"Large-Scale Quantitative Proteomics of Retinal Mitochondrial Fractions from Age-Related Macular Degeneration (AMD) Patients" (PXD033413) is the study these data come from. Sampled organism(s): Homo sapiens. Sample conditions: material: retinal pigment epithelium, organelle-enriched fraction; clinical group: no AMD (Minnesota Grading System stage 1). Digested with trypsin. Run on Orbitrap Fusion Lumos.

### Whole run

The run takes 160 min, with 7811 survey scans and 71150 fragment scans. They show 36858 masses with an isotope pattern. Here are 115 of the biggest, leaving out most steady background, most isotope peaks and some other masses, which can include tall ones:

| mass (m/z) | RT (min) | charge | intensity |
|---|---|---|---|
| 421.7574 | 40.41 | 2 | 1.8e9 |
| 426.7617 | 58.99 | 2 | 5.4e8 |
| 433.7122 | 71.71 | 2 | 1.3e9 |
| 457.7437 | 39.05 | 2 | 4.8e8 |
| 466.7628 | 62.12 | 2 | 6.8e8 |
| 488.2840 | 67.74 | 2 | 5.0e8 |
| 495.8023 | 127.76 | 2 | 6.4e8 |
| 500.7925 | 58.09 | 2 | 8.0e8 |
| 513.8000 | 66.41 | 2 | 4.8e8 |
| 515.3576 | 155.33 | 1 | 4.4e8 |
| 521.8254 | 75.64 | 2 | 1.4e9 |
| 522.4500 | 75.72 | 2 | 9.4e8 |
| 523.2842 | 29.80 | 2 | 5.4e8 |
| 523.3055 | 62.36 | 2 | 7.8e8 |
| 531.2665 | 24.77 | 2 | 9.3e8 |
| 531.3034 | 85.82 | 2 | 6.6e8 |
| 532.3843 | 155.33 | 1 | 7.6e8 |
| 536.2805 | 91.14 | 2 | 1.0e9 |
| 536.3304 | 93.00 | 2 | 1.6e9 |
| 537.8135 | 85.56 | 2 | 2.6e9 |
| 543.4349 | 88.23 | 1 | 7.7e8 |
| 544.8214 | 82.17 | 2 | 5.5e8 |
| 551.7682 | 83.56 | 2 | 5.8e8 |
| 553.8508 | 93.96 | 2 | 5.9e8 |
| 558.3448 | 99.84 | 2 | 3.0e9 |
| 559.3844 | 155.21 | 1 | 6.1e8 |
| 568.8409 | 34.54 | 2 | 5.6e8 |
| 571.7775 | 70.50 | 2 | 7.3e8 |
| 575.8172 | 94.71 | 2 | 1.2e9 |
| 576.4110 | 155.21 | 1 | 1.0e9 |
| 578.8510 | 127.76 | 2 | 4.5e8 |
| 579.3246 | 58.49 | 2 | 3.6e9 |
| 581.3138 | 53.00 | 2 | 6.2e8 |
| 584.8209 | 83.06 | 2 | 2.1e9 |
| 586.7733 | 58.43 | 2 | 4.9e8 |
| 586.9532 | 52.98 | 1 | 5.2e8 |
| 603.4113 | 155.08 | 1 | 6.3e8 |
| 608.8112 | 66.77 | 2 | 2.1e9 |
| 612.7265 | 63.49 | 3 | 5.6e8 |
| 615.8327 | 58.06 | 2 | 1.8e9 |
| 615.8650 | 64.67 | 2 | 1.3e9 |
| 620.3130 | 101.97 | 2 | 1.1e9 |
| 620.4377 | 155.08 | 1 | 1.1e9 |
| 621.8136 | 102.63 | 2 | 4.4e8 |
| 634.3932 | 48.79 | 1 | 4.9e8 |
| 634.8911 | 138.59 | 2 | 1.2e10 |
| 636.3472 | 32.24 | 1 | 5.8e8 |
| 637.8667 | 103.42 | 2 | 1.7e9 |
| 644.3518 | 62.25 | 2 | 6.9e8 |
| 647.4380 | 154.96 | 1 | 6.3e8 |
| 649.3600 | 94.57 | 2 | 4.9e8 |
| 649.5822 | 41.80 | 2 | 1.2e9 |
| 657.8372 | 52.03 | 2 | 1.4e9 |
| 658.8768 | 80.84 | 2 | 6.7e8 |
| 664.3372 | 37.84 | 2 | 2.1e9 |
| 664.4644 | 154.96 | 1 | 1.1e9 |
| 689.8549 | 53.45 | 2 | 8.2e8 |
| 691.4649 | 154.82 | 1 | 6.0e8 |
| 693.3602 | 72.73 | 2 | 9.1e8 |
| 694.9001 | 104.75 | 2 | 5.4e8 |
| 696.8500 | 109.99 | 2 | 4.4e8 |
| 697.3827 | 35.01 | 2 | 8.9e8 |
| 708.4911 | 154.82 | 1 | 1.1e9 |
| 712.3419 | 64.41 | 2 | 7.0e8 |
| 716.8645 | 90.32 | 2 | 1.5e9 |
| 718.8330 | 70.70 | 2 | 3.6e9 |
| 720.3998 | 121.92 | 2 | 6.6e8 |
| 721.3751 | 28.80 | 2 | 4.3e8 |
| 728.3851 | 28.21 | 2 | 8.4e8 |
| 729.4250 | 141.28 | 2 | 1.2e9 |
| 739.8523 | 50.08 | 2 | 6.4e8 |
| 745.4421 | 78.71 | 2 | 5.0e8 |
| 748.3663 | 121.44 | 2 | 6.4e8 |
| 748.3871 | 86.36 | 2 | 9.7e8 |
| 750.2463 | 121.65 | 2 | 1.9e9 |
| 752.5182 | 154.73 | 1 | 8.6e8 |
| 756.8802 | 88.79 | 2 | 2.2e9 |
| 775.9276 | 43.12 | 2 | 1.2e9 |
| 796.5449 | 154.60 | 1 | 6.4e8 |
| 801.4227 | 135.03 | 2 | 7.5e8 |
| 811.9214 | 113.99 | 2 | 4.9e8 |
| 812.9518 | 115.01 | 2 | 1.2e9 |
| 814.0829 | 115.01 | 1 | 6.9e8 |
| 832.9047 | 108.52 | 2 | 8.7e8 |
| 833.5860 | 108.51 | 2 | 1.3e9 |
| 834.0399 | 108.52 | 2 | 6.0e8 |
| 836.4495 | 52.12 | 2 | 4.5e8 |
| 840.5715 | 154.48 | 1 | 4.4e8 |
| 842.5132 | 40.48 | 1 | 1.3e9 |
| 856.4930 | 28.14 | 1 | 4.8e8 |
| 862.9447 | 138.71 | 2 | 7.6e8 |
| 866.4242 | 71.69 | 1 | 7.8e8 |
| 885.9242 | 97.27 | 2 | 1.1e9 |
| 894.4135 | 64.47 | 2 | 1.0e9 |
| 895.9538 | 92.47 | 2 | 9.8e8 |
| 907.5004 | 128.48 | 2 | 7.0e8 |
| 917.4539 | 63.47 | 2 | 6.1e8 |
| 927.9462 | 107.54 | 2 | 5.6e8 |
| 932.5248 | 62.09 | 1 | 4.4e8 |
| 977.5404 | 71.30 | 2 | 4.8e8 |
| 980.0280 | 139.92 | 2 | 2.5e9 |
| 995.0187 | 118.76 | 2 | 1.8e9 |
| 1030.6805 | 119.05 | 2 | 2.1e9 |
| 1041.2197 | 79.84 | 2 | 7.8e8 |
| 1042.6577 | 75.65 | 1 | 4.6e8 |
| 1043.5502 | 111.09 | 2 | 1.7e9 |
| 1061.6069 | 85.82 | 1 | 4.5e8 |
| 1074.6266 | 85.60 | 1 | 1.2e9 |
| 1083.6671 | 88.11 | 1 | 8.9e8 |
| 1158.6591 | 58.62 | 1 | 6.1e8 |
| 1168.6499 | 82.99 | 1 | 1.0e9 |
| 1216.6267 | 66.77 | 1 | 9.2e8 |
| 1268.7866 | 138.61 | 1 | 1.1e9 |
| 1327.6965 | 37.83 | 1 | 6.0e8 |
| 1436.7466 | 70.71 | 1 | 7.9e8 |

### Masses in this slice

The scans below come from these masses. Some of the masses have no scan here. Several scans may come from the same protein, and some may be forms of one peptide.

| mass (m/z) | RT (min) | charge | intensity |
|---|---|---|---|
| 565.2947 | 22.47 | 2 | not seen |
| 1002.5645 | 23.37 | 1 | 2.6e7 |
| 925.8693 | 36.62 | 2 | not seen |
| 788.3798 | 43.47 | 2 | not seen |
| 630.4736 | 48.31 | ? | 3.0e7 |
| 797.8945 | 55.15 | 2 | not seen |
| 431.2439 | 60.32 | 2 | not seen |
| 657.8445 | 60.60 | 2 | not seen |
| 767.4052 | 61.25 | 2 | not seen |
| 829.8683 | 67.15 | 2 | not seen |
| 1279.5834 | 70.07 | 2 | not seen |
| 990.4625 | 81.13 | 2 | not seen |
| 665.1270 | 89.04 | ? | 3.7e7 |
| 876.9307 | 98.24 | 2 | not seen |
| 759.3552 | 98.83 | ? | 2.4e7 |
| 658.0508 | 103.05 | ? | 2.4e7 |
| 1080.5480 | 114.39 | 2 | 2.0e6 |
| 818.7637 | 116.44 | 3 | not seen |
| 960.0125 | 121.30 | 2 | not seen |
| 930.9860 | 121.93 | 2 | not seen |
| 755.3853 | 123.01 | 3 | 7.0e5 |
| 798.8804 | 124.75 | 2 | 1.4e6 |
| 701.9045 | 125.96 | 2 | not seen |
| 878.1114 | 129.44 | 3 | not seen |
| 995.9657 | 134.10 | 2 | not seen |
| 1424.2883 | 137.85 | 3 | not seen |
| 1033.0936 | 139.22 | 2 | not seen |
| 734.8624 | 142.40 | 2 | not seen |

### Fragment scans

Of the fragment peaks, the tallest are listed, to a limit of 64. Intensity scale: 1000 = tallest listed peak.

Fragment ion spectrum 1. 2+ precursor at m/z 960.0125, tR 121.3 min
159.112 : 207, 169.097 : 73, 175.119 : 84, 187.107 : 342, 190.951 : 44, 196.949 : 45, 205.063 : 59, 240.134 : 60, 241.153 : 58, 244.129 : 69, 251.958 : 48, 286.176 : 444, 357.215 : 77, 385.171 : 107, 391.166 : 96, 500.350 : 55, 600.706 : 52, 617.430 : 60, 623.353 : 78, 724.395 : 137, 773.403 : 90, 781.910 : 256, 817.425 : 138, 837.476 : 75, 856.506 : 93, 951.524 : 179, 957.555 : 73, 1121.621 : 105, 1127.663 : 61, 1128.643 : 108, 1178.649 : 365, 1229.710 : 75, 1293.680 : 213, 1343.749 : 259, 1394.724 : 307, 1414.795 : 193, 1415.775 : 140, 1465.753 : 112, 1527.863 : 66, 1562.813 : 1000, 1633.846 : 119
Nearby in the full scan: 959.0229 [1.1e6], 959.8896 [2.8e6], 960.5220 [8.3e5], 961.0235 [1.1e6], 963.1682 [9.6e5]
Top candidate: SVVAPATDGGLNLTSTFLR (almost certain)
Protein: Prostaglandin-H2 D-isomerase (PTGDS, P41222)
Assignments: a2 159.112, b2-H2O 169.097, y1 175.119, b2 187.107, int(APA) 240.134, b3 286.176, b4 357.215, int(PATD) 385.171, y5 623.353, y6 724.395, y15-NH3++ 773.403, y15++ 781.910, y16++ 817.425, y7 837.476, y8 951.524, y10 1121.621, y11 1178.649, y12 1293.680, y13 1394.724, y14 1465.753, y15 1562.813, y16 1633.846
Further peaks fit a co-eluting peptide: SVGM[Oxidation]IAGGTGITPMLQVIR [z=2] - b3 244.129, b4 391.166, y7 856.506, y8 957.555, y10 1127.663

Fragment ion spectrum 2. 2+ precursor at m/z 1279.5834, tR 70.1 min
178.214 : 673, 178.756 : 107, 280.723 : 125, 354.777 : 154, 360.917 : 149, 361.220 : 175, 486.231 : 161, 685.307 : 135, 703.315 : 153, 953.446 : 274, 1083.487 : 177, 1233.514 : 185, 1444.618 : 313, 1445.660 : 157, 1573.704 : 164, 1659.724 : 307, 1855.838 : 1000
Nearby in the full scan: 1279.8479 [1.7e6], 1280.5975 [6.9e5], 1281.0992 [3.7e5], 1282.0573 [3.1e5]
Top candidate: SGIGSTAEPVSQSTTSDYQWDVSR (about even)
Protein: Protein LYRIC (MTDH, Q86UE4), if the peptide is right
Assignments: y3 361.220, b8-H2O 685.307, b8 703.315, y7 953.446, y12 1444.618, y14 1659.724, y16 1855.838

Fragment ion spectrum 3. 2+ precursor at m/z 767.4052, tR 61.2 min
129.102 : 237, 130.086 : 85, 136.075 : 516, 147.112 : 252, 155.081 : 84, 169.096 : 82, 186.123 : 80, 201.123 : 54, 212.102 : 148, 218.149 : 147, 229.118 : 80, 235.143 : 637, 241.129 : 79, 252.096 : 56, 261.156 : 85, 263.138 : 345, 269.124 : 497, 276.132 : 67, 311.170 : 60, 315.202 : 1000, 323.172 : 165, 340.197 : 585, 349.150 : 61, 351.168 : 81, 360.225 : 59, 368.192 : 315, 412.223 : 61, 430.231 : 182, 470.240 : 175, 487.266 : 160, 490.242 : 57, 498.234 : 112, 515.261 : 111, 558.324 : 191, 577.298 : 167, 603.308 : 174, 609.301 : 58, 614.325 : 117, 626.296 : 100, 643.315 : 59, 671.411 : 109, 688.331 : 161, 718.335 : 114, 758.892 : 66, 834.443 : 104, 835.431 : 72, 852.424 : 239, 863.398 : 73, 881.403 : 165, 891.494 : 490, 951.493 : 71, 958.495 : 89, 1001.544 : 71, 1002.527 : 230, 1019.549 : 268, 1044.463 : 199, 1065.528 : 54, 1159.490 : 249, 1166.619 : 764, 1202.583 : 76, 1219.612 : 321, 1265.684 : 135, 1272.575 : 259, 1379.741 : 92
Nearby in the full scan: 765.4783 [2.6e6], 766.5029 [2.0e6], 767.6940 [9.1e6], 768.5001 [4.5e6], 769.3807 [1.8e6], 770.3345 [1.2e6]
Top candidate: GPNVFQGYLKDPAK (almost certain)
Protein: Long-chain-fatty-acid--CoA ligase 1 (ACSL1, P33121)
Assignments: y1-H2O 129.102, y1-NH3 130.086, Y immonium 136.075, y1 147.112, b2 155.081, int(PA) 169.096, y2-NH3 201.123, int(PN) 212.102, y2 218.149, a3 241.129, b3-NH3 252.096, b3 269.124, int(FQ) 276.132, int(PNV) 311.170, y3 315.202, a4 340.197, int(QGY) 349.150, b4-NH3 351.168, b4 368.192, y4-H2O 412.223, y4 430.231, a5 487.266, b5-NH3 498.234, b5 515.261, y5 558.324, b6-NH3 626.296, b6 643.315, y6 671.411, precursor-NH3++ 758.892, b8 863.398, y8 891.494, y9-H2O 1001.544, y9-NH3 1002.527, y9 1019.549, y10 1166.619, b11-NH3 1202.583, b11 1219.612, y11 1265.684, y12 1379.741

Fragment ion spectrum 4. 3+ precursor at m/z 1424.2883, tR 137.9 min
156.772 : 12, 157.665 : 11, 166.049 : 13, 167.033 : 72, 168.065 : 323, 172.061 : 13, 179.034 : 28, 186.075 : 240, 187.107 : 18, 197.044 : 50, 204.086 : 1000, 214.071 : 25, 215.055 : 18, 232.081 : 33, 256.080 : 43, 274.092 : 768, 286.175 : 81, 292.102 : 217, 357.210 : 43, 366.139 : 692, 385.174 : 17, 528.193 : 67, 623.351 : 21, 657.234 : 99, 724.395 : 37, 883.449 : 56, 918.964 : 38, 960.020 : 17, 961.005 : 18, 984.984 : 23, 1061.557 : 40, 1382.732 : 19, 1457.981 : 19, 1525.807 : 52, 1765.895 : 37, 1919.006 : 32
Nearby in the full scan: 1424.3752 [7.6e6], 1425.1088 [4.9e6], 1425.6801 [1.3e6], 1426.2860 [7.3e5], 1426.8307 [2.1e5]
Top candidate: SVVAPATDGGLNLTSTFLR, glycosylated (about 2352 Da of glycan, composition uncertain) (highly likely)
Protein: Prostaglandin-H2 D-isomerase (PTGDS, P41222)
Assignments: HexNAc-2H2O 168.065, HexNAc-H2O 186.075, b2 187.107, HexNAc 204.086, NeuAc-H2O 274.092, b3 286.175, NeuAc 292.102, b4 357.210, HexHexNAc 366.139, Hex2HexNAc 528.193, y5 623.351, HexHexNAcNeuAc 657.234, y6 724.395, Y0++ 960.020, Y1++ 1061.557, Y0 1919.006

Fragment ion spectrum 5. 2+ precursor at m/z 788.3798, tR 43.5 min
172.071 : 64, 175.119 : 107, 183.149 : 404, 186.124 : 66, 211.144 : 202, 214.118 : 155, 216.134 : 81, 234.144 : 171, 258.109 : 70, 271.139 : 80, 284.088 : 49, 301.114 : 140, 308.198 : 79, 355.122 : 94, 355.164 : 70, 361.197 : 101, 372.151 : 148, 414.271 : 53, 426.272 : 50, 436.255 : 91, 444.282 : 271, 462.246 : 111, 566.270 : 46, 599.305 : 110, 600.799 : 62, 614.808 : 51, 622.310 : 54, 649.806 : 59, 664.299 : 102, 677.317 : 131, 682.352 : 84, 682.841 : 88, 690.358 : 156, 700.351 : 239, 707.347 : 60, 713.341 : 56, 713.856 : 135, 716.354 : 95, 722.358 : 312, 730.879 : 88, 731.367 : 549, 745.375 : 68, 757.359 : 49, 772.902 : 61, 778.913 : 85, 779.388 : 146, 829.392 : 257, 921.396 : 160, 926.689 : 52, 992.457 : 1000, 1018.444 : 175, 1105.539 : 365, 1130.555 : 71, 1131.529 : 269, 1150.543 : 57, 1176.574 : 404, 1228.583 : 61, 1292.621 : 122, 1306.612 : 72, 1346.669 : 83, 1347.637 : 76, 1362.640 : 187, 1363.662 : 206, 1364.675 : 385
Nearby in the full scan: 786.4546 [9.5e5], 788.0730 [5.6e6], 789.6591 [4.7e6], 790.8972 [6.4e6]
Top candidate: VNGEAIYETHTWR (almost certain)
Protein: Plasma alpha-L-fucosidase (FUCA2, Q9BTY2)
Assignments: y1 175.119, a2 186.124, b2 214.118, int(GEA) 258.109, b3 271.139, int(NGE) 301.114, y2 361.197, int(NGEA) 372.151, y3 462.246, y4 599.305, y5 700.351, y6 829.392, y7 992.457, y8 1105.539, y9 1176.574, y11 1362.640

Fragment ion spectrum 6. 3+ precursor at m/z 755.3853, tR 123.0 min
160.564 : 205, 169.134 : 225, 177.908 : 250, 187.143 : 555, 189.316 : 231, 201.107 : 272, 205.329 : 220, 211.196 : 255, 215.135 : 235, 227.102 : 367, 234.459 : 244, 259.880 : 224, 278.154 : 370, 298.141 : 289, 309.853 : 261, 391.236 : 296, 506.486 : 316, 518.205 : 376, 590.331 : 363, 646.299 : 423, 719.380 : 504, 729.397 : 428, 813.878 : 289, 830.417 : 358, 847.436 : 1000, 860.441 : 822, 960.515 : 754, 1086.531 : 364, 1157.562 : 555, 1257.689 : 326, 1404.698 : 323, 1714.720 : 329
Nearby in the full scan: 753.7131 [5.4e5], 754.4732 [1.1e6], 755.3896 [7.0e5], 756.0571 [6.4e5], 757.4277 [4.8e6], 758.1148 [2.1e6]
Top candidate: TLKPGTMMPEAFLQEAQIMK (almost certain)
Protein: Tyrosine-protein kinase Yes (YES1, P07947)
Assignments: a2 187.143, b2 215.135, int(PE) 227.102, y2 278.154, int(PEA) 298.141, y3 391.236, int(PGTMM) 518.205, y5 590.331, y6 719.380, b7 729.397, y7-NH3 830.417, y7 847.436, b8 860.441, y8 960.515, b10 1086.531, b11 1157.562, y12 1404.698

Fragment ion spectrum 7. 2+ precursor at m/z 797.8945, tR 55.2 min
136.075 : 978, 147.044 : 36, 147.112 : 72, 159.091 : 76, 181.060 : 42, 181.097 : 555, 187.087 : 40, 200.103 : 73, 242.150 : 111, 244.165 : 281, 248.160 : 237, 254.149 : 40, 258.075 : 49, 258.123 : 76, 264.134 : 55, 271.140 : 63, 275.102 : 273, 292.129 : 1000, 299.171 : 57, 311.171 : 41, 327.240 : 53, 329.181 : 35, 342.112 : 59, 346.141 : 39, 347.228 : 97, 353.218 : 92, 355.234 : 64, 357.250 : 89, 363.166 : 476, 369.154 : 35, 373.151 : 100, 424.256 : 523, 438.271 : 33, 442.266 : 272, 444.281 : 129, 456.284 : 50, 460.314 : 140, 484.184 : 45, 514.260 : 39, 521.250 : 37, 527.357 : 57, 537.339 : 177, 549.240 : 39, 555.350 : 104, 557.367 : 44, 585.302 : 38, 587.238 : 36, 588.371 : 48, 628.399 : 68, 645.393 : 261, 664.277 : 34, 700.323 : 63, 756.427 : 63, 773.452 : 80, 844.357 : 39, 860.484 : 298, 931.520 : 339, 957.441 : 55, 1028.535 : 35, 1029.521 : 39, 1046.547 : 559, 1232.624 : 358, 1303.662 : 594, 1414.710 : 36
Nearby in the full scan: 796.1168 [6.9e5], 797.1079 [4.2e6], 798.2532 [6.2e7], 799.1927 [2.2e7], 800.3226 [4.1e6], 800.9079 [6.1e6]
Top candidate: YQAWDASQGQLVTK (almost certain)
Protein: Sodium- and chloride-dependent transporter XTRP3 (SLC6A20, Q9NP91)
Assignments: Y immonium 136.075, y1 147.112, W immonium 159.091, int(QA) 200.103, int(QL) 242.150, y2 248.160, int(AW) 258.123, a2 264.134, b2-NH3 275.102, b2 292.129, int(GQL) 299.171, b3-NH3 346.141, y3 347.228, b3 363.166, int(AWD) 373.151, int(QLVT) 442.266, y4 460.314, a4 521.250, b4 549.240, y5 588.371, y6 645.393, b5 664.277, y7-NH3 756.427, y7 773.452, y8 860.484, y9 931.520, y10-H2O 1028.535, y10-NH3 1029.521, y10 1046.547, y11 1232.624, y12 1303.662

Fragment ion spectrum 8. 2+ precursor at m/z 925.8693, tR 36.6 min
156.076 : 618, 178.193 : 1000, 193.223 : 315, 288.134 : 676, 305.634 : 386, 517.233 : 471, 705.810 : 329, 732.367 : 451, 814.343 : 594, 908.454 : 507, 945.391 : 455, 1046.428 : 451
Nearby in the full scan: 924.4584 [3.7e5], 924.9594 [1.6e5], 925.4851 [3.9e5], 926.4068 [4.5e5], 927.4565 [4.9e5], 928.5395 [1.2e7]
Top candidate: EC[Carbamidomethyl]SSQNVTMSC[Carbamidomethyl]SEGFK (about even)
Protein: Lysosomal proton-coupled steroid conjugate and bile acid symporter SLC46A3 (SLC46A3, Q7Z3Q1), if the peptide is right
Assignments: y7 814.343, y8 945.391, y9 1046.428

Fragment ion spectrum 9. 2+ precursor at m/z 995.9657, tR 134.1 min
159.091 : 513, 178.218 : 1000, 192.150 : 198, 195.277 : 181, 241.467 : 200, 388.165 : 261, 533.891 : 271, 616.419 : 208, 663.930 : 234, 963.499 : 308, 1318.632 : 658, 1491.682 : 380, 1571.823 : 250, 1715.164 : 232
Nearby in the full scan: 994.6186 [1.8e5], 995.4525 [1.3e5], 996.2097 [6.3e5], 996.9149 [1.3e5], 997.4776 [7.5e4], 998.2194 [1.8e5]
Top candidate: SNWLGDPEEPLTGFSWR (about even)
Protein: Atlastin-3 (ATL3, Q6DD88), if the peptide is right
Assignments: W immonium 159.091, b3 388.165, y8 963.499, y11 1318.632

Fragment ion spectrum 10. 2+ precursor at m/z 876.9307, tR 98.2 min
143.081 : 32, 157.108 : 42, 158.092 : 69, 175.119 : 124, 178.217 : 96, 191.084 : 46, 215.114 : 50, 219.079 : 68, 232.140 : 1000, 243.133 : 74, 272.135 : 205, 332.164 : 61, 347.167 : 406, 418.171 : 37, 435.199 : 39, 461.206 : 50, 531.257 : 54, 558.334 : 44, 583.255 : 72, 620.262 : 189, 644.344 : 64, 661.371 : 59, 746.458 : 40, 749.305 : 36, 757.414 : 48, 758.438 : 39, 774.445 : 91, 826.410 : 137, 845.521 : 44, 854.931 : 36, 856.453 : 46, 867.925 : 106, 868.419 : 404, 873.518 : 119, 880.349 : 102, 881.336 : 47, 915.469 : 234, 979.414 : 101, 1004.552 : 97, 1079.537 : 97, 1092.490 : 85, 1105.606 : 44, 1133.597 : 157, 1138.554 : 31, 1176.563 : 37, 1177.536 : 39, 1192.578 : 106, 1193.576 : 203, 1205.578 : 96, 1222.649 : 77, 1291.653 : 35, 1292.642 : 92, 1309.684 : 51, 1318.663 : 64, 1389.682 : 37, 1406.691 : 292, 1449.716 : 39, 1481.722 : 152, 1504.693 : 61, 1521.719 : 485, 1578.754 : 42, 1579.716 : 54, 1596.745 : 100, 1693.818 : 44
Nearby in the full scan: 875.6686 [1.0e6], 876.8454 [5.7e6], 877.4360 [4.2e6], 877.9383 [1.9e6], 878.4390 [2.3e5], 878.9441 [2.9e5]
Top candidate: RDYLLLVMEGTDDGR (almost certain)
Protein: Adipocyte plasma membrane-associated protein (APMAP, Q9HDC9)
Assignments: y1-H2O 157.108, y1-NH3 158.092, y1 175.119, y2-NH3 215.114, y2 232.140, b2 272.135, y3 347.167, b3-NH3 418.171, b3 435.199, b4-NH3 531.257, y6 620.262, b5-NH3 644.344, b5 661.371, a6 746.458, y7 749.305, b6-NH3 757.414, b6 774.445, a7 845.521, precursor-H2O++ 867.925, precursor-NH3++ 868.419, b7 873.518, y8 880.349, y9 979.414, b8 1004.552, y10 1092.490, a9 1105.606, b9 1133.597, y11 1205.578, b11 1291.653, y12 1318.663, b12-NH3 1389.682, b12 1406.691, y13 1481.722, b13-NH3 1504.693, b13 1521.719, b14 1578.754, y14-NH3 1579.716, y14 1596.745
Further peaks fit a co-eluting peptide: SMLEVNYPMENGIVR [z=2] - b2 219.079, b3 332.164, b4 461.206, y5 558.334, y8 915.469, y10 1192.578

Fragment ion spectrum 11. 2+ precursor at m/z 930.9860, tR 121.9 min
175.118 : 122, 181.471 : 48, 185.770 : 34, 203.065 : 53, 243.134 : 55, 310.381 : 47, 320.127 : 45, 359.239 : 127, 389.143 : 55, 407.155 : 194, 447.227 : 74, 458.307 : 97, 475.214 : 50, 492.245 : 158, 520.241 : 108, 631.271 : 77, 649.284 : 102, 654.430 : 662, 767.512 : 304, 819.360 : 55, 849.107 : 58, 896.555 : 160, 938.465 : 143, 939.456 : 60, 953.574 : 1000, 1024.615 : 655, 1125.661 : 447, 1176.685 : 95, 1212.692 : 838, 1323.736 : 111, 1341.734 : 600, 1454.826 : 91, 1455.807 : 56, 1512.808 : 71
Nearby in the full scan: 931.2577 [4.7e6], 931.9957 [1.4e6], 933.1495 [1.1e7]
Top candidate: SDFGLESTAGEIPVVAIR (almost certain)
Protein: Protein disulfide-isomerase A3 (PDIA3, P30101)
Assignments: y1 175.118, b2 203.065, int(LE) 243.134, y3 359.239, b4-H2O 389.143, b4 407.155, y4 458.307, a5 492.245, b5 520.241, b6-H2O 631.271, b6 649.284, y6 654.430, y7 767.512, y8 896.555, y9 953.574, y10 1024.615, y11 1125.661, y12 1212.692, y13 1341.734, y14 1454.826

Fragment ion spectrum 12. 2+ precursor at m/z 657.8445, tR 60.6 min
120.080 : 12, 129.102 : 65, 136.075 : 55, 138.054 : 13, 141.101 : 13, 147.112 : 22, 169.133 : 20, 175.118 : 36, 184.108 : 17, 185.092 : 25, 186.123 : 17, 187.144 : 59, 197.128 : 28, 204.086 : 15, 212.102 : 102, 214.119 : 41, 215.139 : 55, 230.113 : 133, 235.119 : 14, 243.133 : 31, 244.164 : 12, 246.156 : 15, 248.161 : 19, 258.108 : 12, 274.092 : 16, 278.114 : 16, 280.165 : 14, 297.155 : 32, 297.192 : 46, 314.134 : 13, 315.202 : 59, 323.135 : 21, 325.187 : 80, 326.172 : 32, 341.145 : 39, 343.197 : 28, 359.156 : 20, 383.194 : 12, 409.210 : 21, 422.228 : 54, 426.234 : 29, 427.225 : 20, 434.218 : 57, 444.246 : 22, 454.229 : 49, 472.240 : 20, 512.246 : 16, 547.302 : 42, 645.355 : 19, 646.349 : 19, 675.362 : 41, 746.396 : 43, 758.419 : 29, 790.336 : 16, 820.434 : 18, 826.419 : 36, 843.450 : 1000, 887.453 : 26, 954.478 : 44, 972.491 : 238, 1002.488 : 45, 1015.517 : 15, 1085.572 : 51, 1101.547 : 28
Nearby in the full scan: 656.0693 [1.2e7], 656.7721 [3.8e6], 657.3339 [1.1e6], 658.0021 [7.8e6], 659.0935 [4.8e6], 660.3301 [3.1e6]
Top candidate: GATLEPAQLGMAR (almost certain)
Protein: Tapasin-related protein (TAPBPL, Q9BX59)
Assignments: y1 175.118, int(TL-CO) 187.144, int(TL-H2O) 197.128, b3-H2O 212.102, int(TL) 215.139, b3 230.113, int(LE) 243.133, y2 246.156, int(PAQ) 297.155, a4 315.202, b4-H2O 325.187, b4 343.197, y8++ 422.228, y4 434.218, a5 444.246, b5-H2O 454.229, b5 472.240, y5 547.302, y6 675.362, y7 746.396, y8-NH3 826.419, y8 843.450, y9-H2O 954.478, y9 972.491, y10 1085.572

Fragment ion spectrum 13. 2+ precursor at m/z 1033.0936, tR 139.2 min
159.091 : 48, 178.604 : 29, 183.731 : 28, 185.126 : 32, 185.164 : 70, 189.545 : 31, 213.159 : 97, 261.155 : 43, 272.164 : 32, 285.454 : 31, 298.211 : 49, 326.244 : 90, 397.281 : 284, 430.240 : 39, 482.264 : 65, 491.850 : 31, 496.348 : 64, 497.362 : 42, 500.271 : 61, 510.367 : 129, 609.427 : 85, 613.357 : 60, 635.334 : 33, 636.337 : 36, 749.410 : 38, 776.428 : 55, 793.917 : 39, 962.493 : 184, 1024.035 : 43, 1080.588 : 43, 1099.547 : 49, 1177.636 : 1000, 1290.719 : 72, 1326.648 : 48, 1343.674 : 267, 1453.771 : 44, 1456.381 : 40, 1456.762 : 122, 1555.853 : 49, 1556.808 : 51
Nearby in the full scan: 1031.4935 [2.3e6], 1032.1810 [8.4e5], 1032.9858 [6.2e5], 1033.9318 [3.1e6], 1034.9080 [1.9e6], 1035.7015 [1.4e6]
Top candidate: VILALVLPFHPYVENVGGK (almost certain)
Protein: Protein-L-histidine N-pros-methyltransferase (METTL9, Q9H1A3)
Assignments: int(LA) 185.126, a2 185.164, b2 213.159, y3 261.155, int(ILA) 298.211, b3 326.244, b4 397.281, b5 510.367, b6 609.427, y9 962.493, y10 1099.547, y12-NH3 1326.648, y12 1343.674, y13 1456.762, y14 1555.853
Further peaks fit a co-eluting peptide: SAILDLYIPPPPAVPYSPR [z=2] - b5 500.271, b6 613.357, y10 1080.588, y11 1177.636, y12 1290.719

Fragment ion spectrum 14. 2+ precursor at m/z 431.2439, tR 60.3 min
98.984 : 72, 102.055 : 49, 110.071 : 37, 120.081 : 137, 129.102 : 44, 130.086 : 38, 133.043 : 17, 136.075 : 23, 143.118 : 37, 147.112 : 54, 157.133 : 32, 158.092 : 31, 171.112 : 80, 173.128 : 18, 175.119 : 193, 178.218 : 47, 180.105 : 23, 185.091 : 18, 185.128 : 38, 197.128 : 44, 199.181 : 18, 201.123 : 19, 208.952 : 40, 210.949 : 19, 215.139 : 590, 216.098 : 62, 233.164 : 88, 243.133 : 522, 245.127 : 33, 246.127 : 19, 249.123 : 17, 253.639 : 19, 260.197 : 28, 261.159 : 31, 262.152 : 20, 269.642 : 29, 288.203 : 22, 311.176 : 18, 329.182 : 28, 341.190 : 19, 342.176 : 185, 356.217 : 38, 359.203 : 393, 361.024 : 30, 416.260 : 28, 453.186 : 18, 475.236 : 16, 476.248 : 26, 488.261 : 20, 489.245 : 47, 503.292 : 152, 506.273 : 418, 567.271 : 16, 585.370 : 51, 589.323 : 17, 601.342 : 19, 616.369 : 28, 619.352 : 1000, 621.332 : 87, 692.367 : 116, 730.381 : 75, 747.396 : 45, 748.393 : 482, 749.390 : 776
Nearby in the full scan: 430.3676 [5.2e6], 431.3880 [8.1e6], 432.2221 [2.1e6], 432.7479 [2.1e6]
Top candidate: IEIFPSR (almost certain)
Protein: V-type proton ATPase subunit D (ATP6V1D, Q9Y5K8) (or a close relative)
Assignments: E immonium 102.055, F immonium 120.081, y1-NH3 158.092, y1 175.119, int(PS) 185.091, a2 215.139, int(IF-CO) 233.164, b2 243.133, y2-NH3 245.127, y4++ 253.639, int(IF) 261.159, y2 262.152, y3-H2O 341.190, y3-NH3 342.176, b3 356.217, y3 359.203, y4-H2O 488.261, y4-NH3 489.245, b4 503.292, y4 506.273, y5-H2O 601.342, y5 619.352, y6-H2O 730.381, y6 748.393

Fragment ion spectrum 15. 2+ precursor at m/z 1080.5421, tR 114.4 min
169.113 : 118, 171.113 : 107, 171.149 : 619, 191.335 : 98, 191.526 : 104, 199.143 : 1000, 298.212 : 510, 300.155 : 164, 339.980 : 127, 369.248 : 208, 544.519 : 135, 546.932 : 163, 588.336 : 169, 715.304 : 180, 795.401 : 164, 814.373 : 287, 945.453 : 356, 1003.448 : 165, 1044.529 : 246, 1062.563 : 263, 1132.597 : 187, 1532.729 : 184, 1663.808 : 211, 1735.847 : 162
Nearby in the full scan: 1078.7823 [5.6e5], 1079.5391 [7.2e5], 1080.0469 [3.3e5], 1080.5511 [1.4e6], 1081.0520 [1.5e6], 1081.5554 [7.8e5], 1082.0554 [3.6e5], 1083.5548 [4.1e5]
Top candidate: VVVAENFDEIVNNENKDVL (highly likely)
Protein: Protein disulfide-isomerase A3 (PDIA3, P30101)
Assignments: int(VA) 171.113, a2 171.149, b2 199.143, b3 298.212, int(VAE) 300.155, b4 369.248, y5 588.336, y8 945.453, y9 1044.529

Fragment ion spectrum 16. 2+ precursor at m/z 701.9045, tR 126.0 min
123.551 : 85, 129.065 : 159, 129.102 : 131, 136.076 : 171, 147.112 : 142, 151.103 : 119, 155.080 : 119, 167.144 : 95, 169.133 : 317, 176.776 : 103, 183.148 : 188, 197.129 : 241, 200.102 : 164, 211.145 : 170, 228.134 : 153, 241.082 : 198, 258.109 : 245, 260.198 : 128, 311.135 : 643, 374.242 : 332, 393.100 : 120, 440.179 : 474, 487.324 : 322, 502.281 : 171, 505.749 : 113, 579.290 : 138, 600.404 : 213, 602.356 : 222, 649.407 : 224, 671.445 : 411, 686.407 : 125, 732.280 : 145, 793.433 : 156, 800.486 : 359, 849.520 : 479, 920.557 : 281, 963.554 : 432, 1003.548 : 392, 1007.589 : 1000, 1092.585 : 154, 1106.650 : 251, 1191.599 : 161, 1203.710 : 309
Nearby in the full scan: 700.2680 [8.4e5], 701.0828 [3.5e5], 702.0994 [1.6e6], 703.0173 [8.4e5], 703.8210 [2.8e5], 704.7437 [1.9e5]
Top candidate: GAAPVSATVLTFLR (almost certain)
Protein: Long-chain-fatty-acid--CoA ligase 1 (ACSL1, P33121)
Assignments: b2 129.065, b3 200.102, y11++ 602.356, y5 649.407, y7 849.520, y8 920.557, y9 1007.589, y10 1106.650, y11 1203.710

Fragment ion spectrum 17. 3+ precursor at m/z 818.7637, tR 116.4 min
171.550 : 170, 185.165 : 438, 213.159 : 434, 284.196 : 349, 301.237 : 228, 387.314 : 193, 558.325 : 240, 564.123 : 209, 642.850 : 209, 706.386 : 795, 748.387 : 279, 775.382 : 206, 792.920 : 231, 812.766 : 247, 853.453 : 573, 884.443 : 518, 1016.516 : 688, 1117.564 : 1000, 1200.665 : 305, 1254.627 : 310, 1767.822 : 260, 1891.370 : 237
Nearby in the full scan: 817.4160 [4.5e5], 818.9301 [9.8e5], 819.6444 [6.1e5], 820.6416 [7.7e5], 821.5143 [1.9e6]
Top candidate: VLAFGAKPDSTLHTYFPSFLSR (highly likely)
Protein: Transmembrane protein 214 (TMEM214, Q6NUQ4)
Assignments: a2 185.165, b2 213.159, b3 284.196, y6 706.386, precursor-H2O+++ 812.766, y7 853.453, y15++ 884.443, y8 1016.516, y9 1117.564, b12 1200.665, y10 1254.627

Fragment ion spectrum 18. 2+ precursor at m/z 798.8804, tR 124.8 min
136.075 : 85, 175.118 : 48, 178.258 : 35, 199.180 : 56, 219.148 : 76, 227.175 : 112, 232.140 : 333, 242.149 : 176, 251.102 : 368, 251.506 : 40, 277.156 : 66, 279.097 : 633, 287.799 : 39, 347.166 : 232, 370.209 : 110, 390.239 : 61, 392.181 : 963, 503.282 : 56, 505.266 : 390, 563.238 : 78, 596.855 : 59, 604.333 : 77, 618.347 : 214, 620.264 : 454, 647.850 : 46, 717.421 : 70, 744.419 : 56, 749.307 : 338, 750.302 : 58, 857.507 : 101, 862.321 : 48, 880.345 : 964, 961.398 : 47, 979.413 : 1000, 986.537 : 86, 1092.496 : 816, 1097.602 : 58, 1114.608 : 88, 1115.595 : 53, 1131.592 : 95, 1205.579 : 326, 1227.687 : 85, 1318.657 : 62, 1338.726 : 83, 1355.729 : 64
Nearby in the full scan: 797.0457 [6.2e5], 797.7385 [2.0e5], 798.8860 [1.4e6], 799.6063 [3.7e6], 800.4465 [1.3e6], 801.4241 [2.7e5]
Compared with scan 10, the neutral mass is about 156.10 Da lighter. Recurring here: scan 10's y3, y6, y7, y8, y9, y10, y11 and y12. Shifted by that mass: that scan's b3 to 279.097 (b2 here), b5 to 505.266 (b4 here), b6 to 618.347 (b5 here), b7 to 717.421 (b6 here).
Top candidate: DYLLLVMEGTDDGR (almost certain)
Protein: Adipocyte plasma membrane-associated protein (APMAP, Q9HDC9)
Assignments: Y immonium 136.075, y1 175.118, int(LL-CO) 199.180, int(LL) 227.175, y2 232.140, a2 251.102, int(YL) 277.156, b2 279.097, y3 347.166, int(YLL) 390.239, b3 392.181, b4 505.266, y5 563.238, b5 618.347, y6 620.264, b6 717.421, y7 749.307, y8 880.345, y9-H2O 961.398, y9 979.413, y10 1092.496, y11 1205.579, y12 1318.657

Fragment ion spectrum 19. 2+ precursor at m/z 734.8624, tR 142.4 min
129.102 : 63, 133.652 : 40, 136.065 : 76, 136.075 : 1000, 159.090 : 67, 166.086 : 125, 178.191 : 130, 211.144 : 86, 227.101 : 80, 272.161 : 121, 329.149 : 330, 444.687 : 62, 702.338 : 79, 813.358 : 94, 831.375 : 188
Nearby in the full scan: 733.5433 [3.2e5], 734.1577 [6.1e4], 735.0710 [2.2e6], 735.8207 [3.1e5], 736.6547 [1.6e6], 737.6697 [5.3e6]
Top candidate: SALLDSDEPLVYF (highly likely)
Protein: Long-chain-fatty-acid--CoA ligase 1 (ACSL1, P33121)
Assignments: Y immonium 136.075, y1 166.086, int(PL) 211.144, int(EP) 227.101, b3 272.161, y2 329.149, b7 702.338, b8-H2O 813.358, b8 831.375

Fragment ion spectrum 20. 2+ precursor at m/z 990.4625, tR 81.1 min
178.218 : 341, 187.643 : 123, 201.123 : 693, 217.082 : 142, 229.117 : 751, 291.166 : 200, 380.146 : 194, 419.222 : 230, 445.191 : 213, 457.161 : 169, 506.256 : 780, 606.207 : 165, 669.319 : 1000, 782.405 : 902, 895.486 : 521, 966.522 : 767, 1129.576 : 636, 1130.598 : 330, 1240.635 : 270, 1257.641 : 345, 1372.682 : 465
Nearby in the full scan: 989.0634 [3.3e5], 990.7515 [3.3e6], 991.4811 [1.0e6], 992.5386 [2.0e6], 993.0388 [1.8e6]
Top candidate: VETDYDQYALLYSQGSK (almost certain)
Protein: Prostaglandin-H2 D-isomerase (PTGDS, P41222)
Assignments: a2 201.123, int(TD) 217.082, b2 229.117, y3 291.166, int(TDY) 380.146, y4 419.222, b4 445.191, y5 506.256, y6 669.319, y7 782.405, y8 895.486, y9 966.522, y10 1129.576, y11 1257.641, y12 1372.682

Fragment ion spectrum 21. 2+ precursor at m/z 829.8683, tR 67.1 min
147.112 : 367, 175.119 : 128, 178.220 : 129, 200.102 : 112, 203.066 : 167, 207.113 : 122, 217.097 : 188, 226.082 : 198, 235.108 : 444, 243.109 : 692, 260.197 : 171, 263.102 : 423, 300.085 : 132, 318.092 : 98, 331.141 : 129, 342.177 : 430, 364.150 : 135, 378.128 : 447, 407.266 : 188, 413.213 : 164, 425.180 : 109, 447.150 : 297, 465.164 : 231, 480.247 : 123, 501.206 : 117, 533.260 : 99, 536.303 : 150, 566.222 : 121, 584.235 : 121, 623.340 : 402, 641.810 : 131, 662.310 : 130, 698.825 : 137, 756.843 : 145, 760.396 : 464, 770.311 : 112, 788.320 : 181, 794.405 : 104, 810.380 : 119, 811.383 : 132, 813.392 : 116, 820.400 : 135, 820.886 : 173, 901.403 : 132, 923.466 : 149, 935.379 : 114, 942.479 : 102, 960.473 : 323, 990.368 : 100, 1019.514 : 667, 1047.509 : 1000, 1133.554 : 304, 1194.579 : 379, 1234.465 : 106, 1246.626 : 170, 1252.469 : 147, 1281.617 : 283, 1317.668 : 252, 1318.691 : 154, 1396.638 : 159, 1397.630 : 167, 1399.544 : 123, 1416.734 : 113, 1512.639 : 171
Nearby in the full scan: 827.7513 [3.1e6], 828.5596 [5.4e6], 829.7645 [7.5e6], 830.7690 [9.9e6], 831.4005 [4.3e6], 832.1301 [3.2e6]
Top candidate: FDDSFSEAHSEFLK (almost certain)
Protein: Protein disulfide-isomerase A3 (PDIA3, P30101)
Assignments: y1 147.112, int(DS) 203.066, a2 235.108, y2 260.197, b2 263.102, int(DDS-H2O) 300.085, int(DDS) 318.092, int(FSE) 364.150, b3 378.128, y3 407.266, int(SEAH) 425.180, b4-H2O 447.150, b4 465.164, int(HSEF) 501.206, y4 536.303, y5 623.340, y12++ 698.825, y6 760.396, y8-H2O 942.479, y8 960.473, y9 1047.509, y10 1194.579, b11-H2O 1234.465, b11 1252.469, y11 1281.617, y12 1396.638, y12 isotope 1397.630, b12 1399.544, b13 1512.639

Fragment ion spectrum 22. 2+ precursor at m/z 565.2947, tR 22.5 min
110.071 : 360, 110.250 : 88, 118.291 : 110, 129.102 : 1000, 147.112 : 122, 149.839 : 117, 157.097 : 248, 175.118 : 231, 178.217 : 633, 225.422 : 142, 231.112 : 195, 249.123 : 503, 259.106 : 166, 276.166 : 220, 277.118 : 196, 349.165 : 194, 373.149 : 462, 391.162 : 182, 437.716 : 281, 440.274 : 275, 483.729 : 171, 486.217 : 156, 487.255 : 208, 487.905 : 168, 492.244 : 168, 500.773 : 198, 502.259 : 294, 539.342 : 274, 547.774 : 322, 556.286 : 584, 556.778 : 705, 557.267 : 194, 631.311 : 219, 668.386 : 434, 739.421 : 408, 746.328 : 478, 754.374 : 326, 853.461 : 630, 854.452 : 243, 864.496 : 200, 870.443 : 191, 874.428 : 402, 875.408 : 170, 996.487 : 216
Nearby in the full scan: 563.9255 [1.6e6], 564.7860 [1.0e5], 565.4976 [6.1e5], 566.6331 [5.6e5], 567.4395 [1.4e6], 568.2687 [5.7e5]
Top candidate: GVVKDEPETR (almost certain)
Protein: Insulin-like growth factor 1 receptor (IGF1R, P08069)
Assignments: a2 129.102, b2 157.097, y1 175.118, y2 276.166, y7++ 437.716, y8++ 487.255, y4 502.259, precursor-H2O++ 556.286, precursor-NH3++ 556.778, y5 631.311, y6 746.328, y7 874.428

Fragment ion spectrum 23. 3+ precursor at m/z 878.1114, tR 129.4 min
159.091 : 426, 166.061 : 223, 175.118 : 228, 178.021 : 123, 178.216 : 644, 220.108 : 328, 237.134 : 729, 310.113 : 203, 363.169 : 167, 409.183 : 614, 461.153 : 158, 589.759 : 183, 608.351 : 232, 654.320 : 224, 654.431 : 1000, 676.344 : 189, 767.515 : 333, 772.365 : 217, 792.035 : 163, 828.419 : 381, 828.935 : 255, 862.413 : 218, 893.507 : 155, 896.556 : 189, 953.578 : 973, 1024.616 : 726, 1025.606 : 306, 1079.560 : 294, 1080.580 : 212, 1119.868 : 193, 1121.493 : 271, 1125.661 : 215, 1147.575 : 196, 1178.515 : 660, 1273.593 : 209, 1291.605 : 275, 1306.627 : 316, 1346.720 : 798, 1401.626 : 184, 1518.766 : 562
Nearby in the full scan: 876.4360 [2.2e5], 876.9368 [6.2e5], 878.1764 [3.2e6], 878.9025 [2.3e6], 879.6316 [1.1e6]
Against scan 11, this peptide measures about 771.35 Da heavier. The peaks in common include that scan's y1, y6, y7, y8, y9, y10 and y11. Shifted by that mass: that scan's b4 to 1178.515 (b10 here), b5 to 1291.605 (b11 here).
Top candidate: TFSH[Carbamidomethyl]ELSDFGLESTAGEIPVVAIR (more likely than not); or TFSHE[Carbamidomethyl]LSDFGLESTAGEIPVVAIR (less likely)
Localization is not certain.
Protein: Protein disulfide-isomerase A3 (PDIA3, P30101), if the peptide is right
Assignments under the best match: y1 175.118, b10++ 589.759, y6 654.431, y7 767.515, b6 772.365, y8 896.556, y9 953.578, y10 1024.616, b9 1121.493, y11 1125.661, b10 1178.515, b11-H2O 1273.593, b11 1291.605

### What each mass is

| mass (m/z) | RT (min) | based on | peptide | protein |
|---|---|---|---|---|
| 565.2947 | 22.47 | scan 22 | GVVKDEPETR | IGF1R |
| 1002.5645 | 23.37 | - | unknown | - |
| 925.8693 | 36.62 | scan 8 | EC[Carbamidomethyl]SSQNVTMSC[Carbamidomethyl]SEGFK (uncertain) | SLC46A3, if the peptide is right |
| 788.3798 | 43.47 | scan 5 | VNGEAIYETHTWR | FUCA2 |
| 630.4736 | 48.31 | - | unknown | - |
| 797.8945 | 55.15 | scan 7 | YQAWDASQGQLVTK | SLC6A20 |
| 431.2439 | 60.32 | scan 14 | IEIFPSR | ATP6V1D (or a close relative) |
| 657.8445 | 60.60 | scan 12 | GATLEPAQLGMAR | TAPBPL |
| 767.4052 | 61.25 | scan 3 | GPNVFQGYLKDPAK | ACSL1 |
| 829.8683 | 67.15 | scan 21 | FDDSFSEAHSEFLK | PDIA3 |
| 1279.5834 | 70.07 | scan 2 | SGIGSTAEPVSQSTTSDYQWDVSR (uncertain) | MTDH, if the peptide is right |
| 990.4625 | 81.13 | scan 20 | VETDYDQYALLYSQGSK | PTGDS |
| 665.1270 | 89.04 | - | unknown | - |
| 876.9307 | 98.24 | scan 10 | RDYLLLVMEGTDDGR | APMAP |
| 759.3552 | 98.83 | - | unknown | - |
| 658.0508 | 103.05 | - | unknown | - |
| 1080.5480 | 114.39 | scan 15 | VVVAENFDEIVNNENKDVL | PDIA3 |
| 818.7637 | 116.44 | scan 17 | VLAFGAKPDSTLHTYFPSFLSR | TMEM214 |
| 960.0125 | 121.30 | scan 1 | SVVAPATDGGLNLTSTFLR | PTGDS |
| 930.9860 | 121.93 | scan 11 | SDFGLESTAGEIPVVAIR | PDIA3 |
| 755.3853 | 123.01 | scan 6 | TLKPGTMMPEAFLQEAQIMK | YES1 |
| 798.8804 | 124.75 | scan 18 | DYLLLVMEGTDDGR | APMAP |
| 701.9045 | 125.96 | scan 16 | GAAPVSATVLTFLR | ACSL1 |
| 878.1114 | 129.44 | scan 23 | TFSH[Carbamidomethyl]ELSDFGLESTAGEIPVVAIR (uncertain) | PDIA3, if the peptide is right |
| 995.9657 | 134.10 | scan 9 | SNWLGDPEEPLTGFSWR (uncertain) | ATL3, if the peptide is right |
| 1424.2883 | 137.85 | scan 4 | SVVAPATDGGLNLTSTFLR with an N-glycan of about 2352 Da, composition not settled | PTGDS |
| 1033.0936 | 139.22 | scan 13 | VILALVLPFHPYVENVGGK | METTL9 |
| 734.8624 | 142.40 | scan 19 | SALLDSDEPLVYF | ACSL1 |

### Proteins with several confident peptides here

- Scans 1, 4 and 20: 2 peptides of Prostaglandin-H2 D-isomerase (PTGDS, P41222). These scans cover residues 67-85 and 121-137 of its 190 residues.
- Scans 3, 16 and 19: 3 peptides of Long-chain-fatty-acid--CoA ligase 1 (ACSL1, P33121). These scans cover residues 73-85, 434-447 and 512-525 of its 698 residues.
- Scans 10 and 18: 2 peptides of Adipocyte plasma membrane-associated protein (APMAP, Q9HDC9). These scans cover residues 224-238 of its 416 residues.
- Scans 11, 15 and 21: 3 peptides of Protein disulfide-isomerase A3 (PDIA3, P30101). These scans cover residues 160-173, 312-329 and 380-398 of its 505 residues. Scan 23 may belong here too.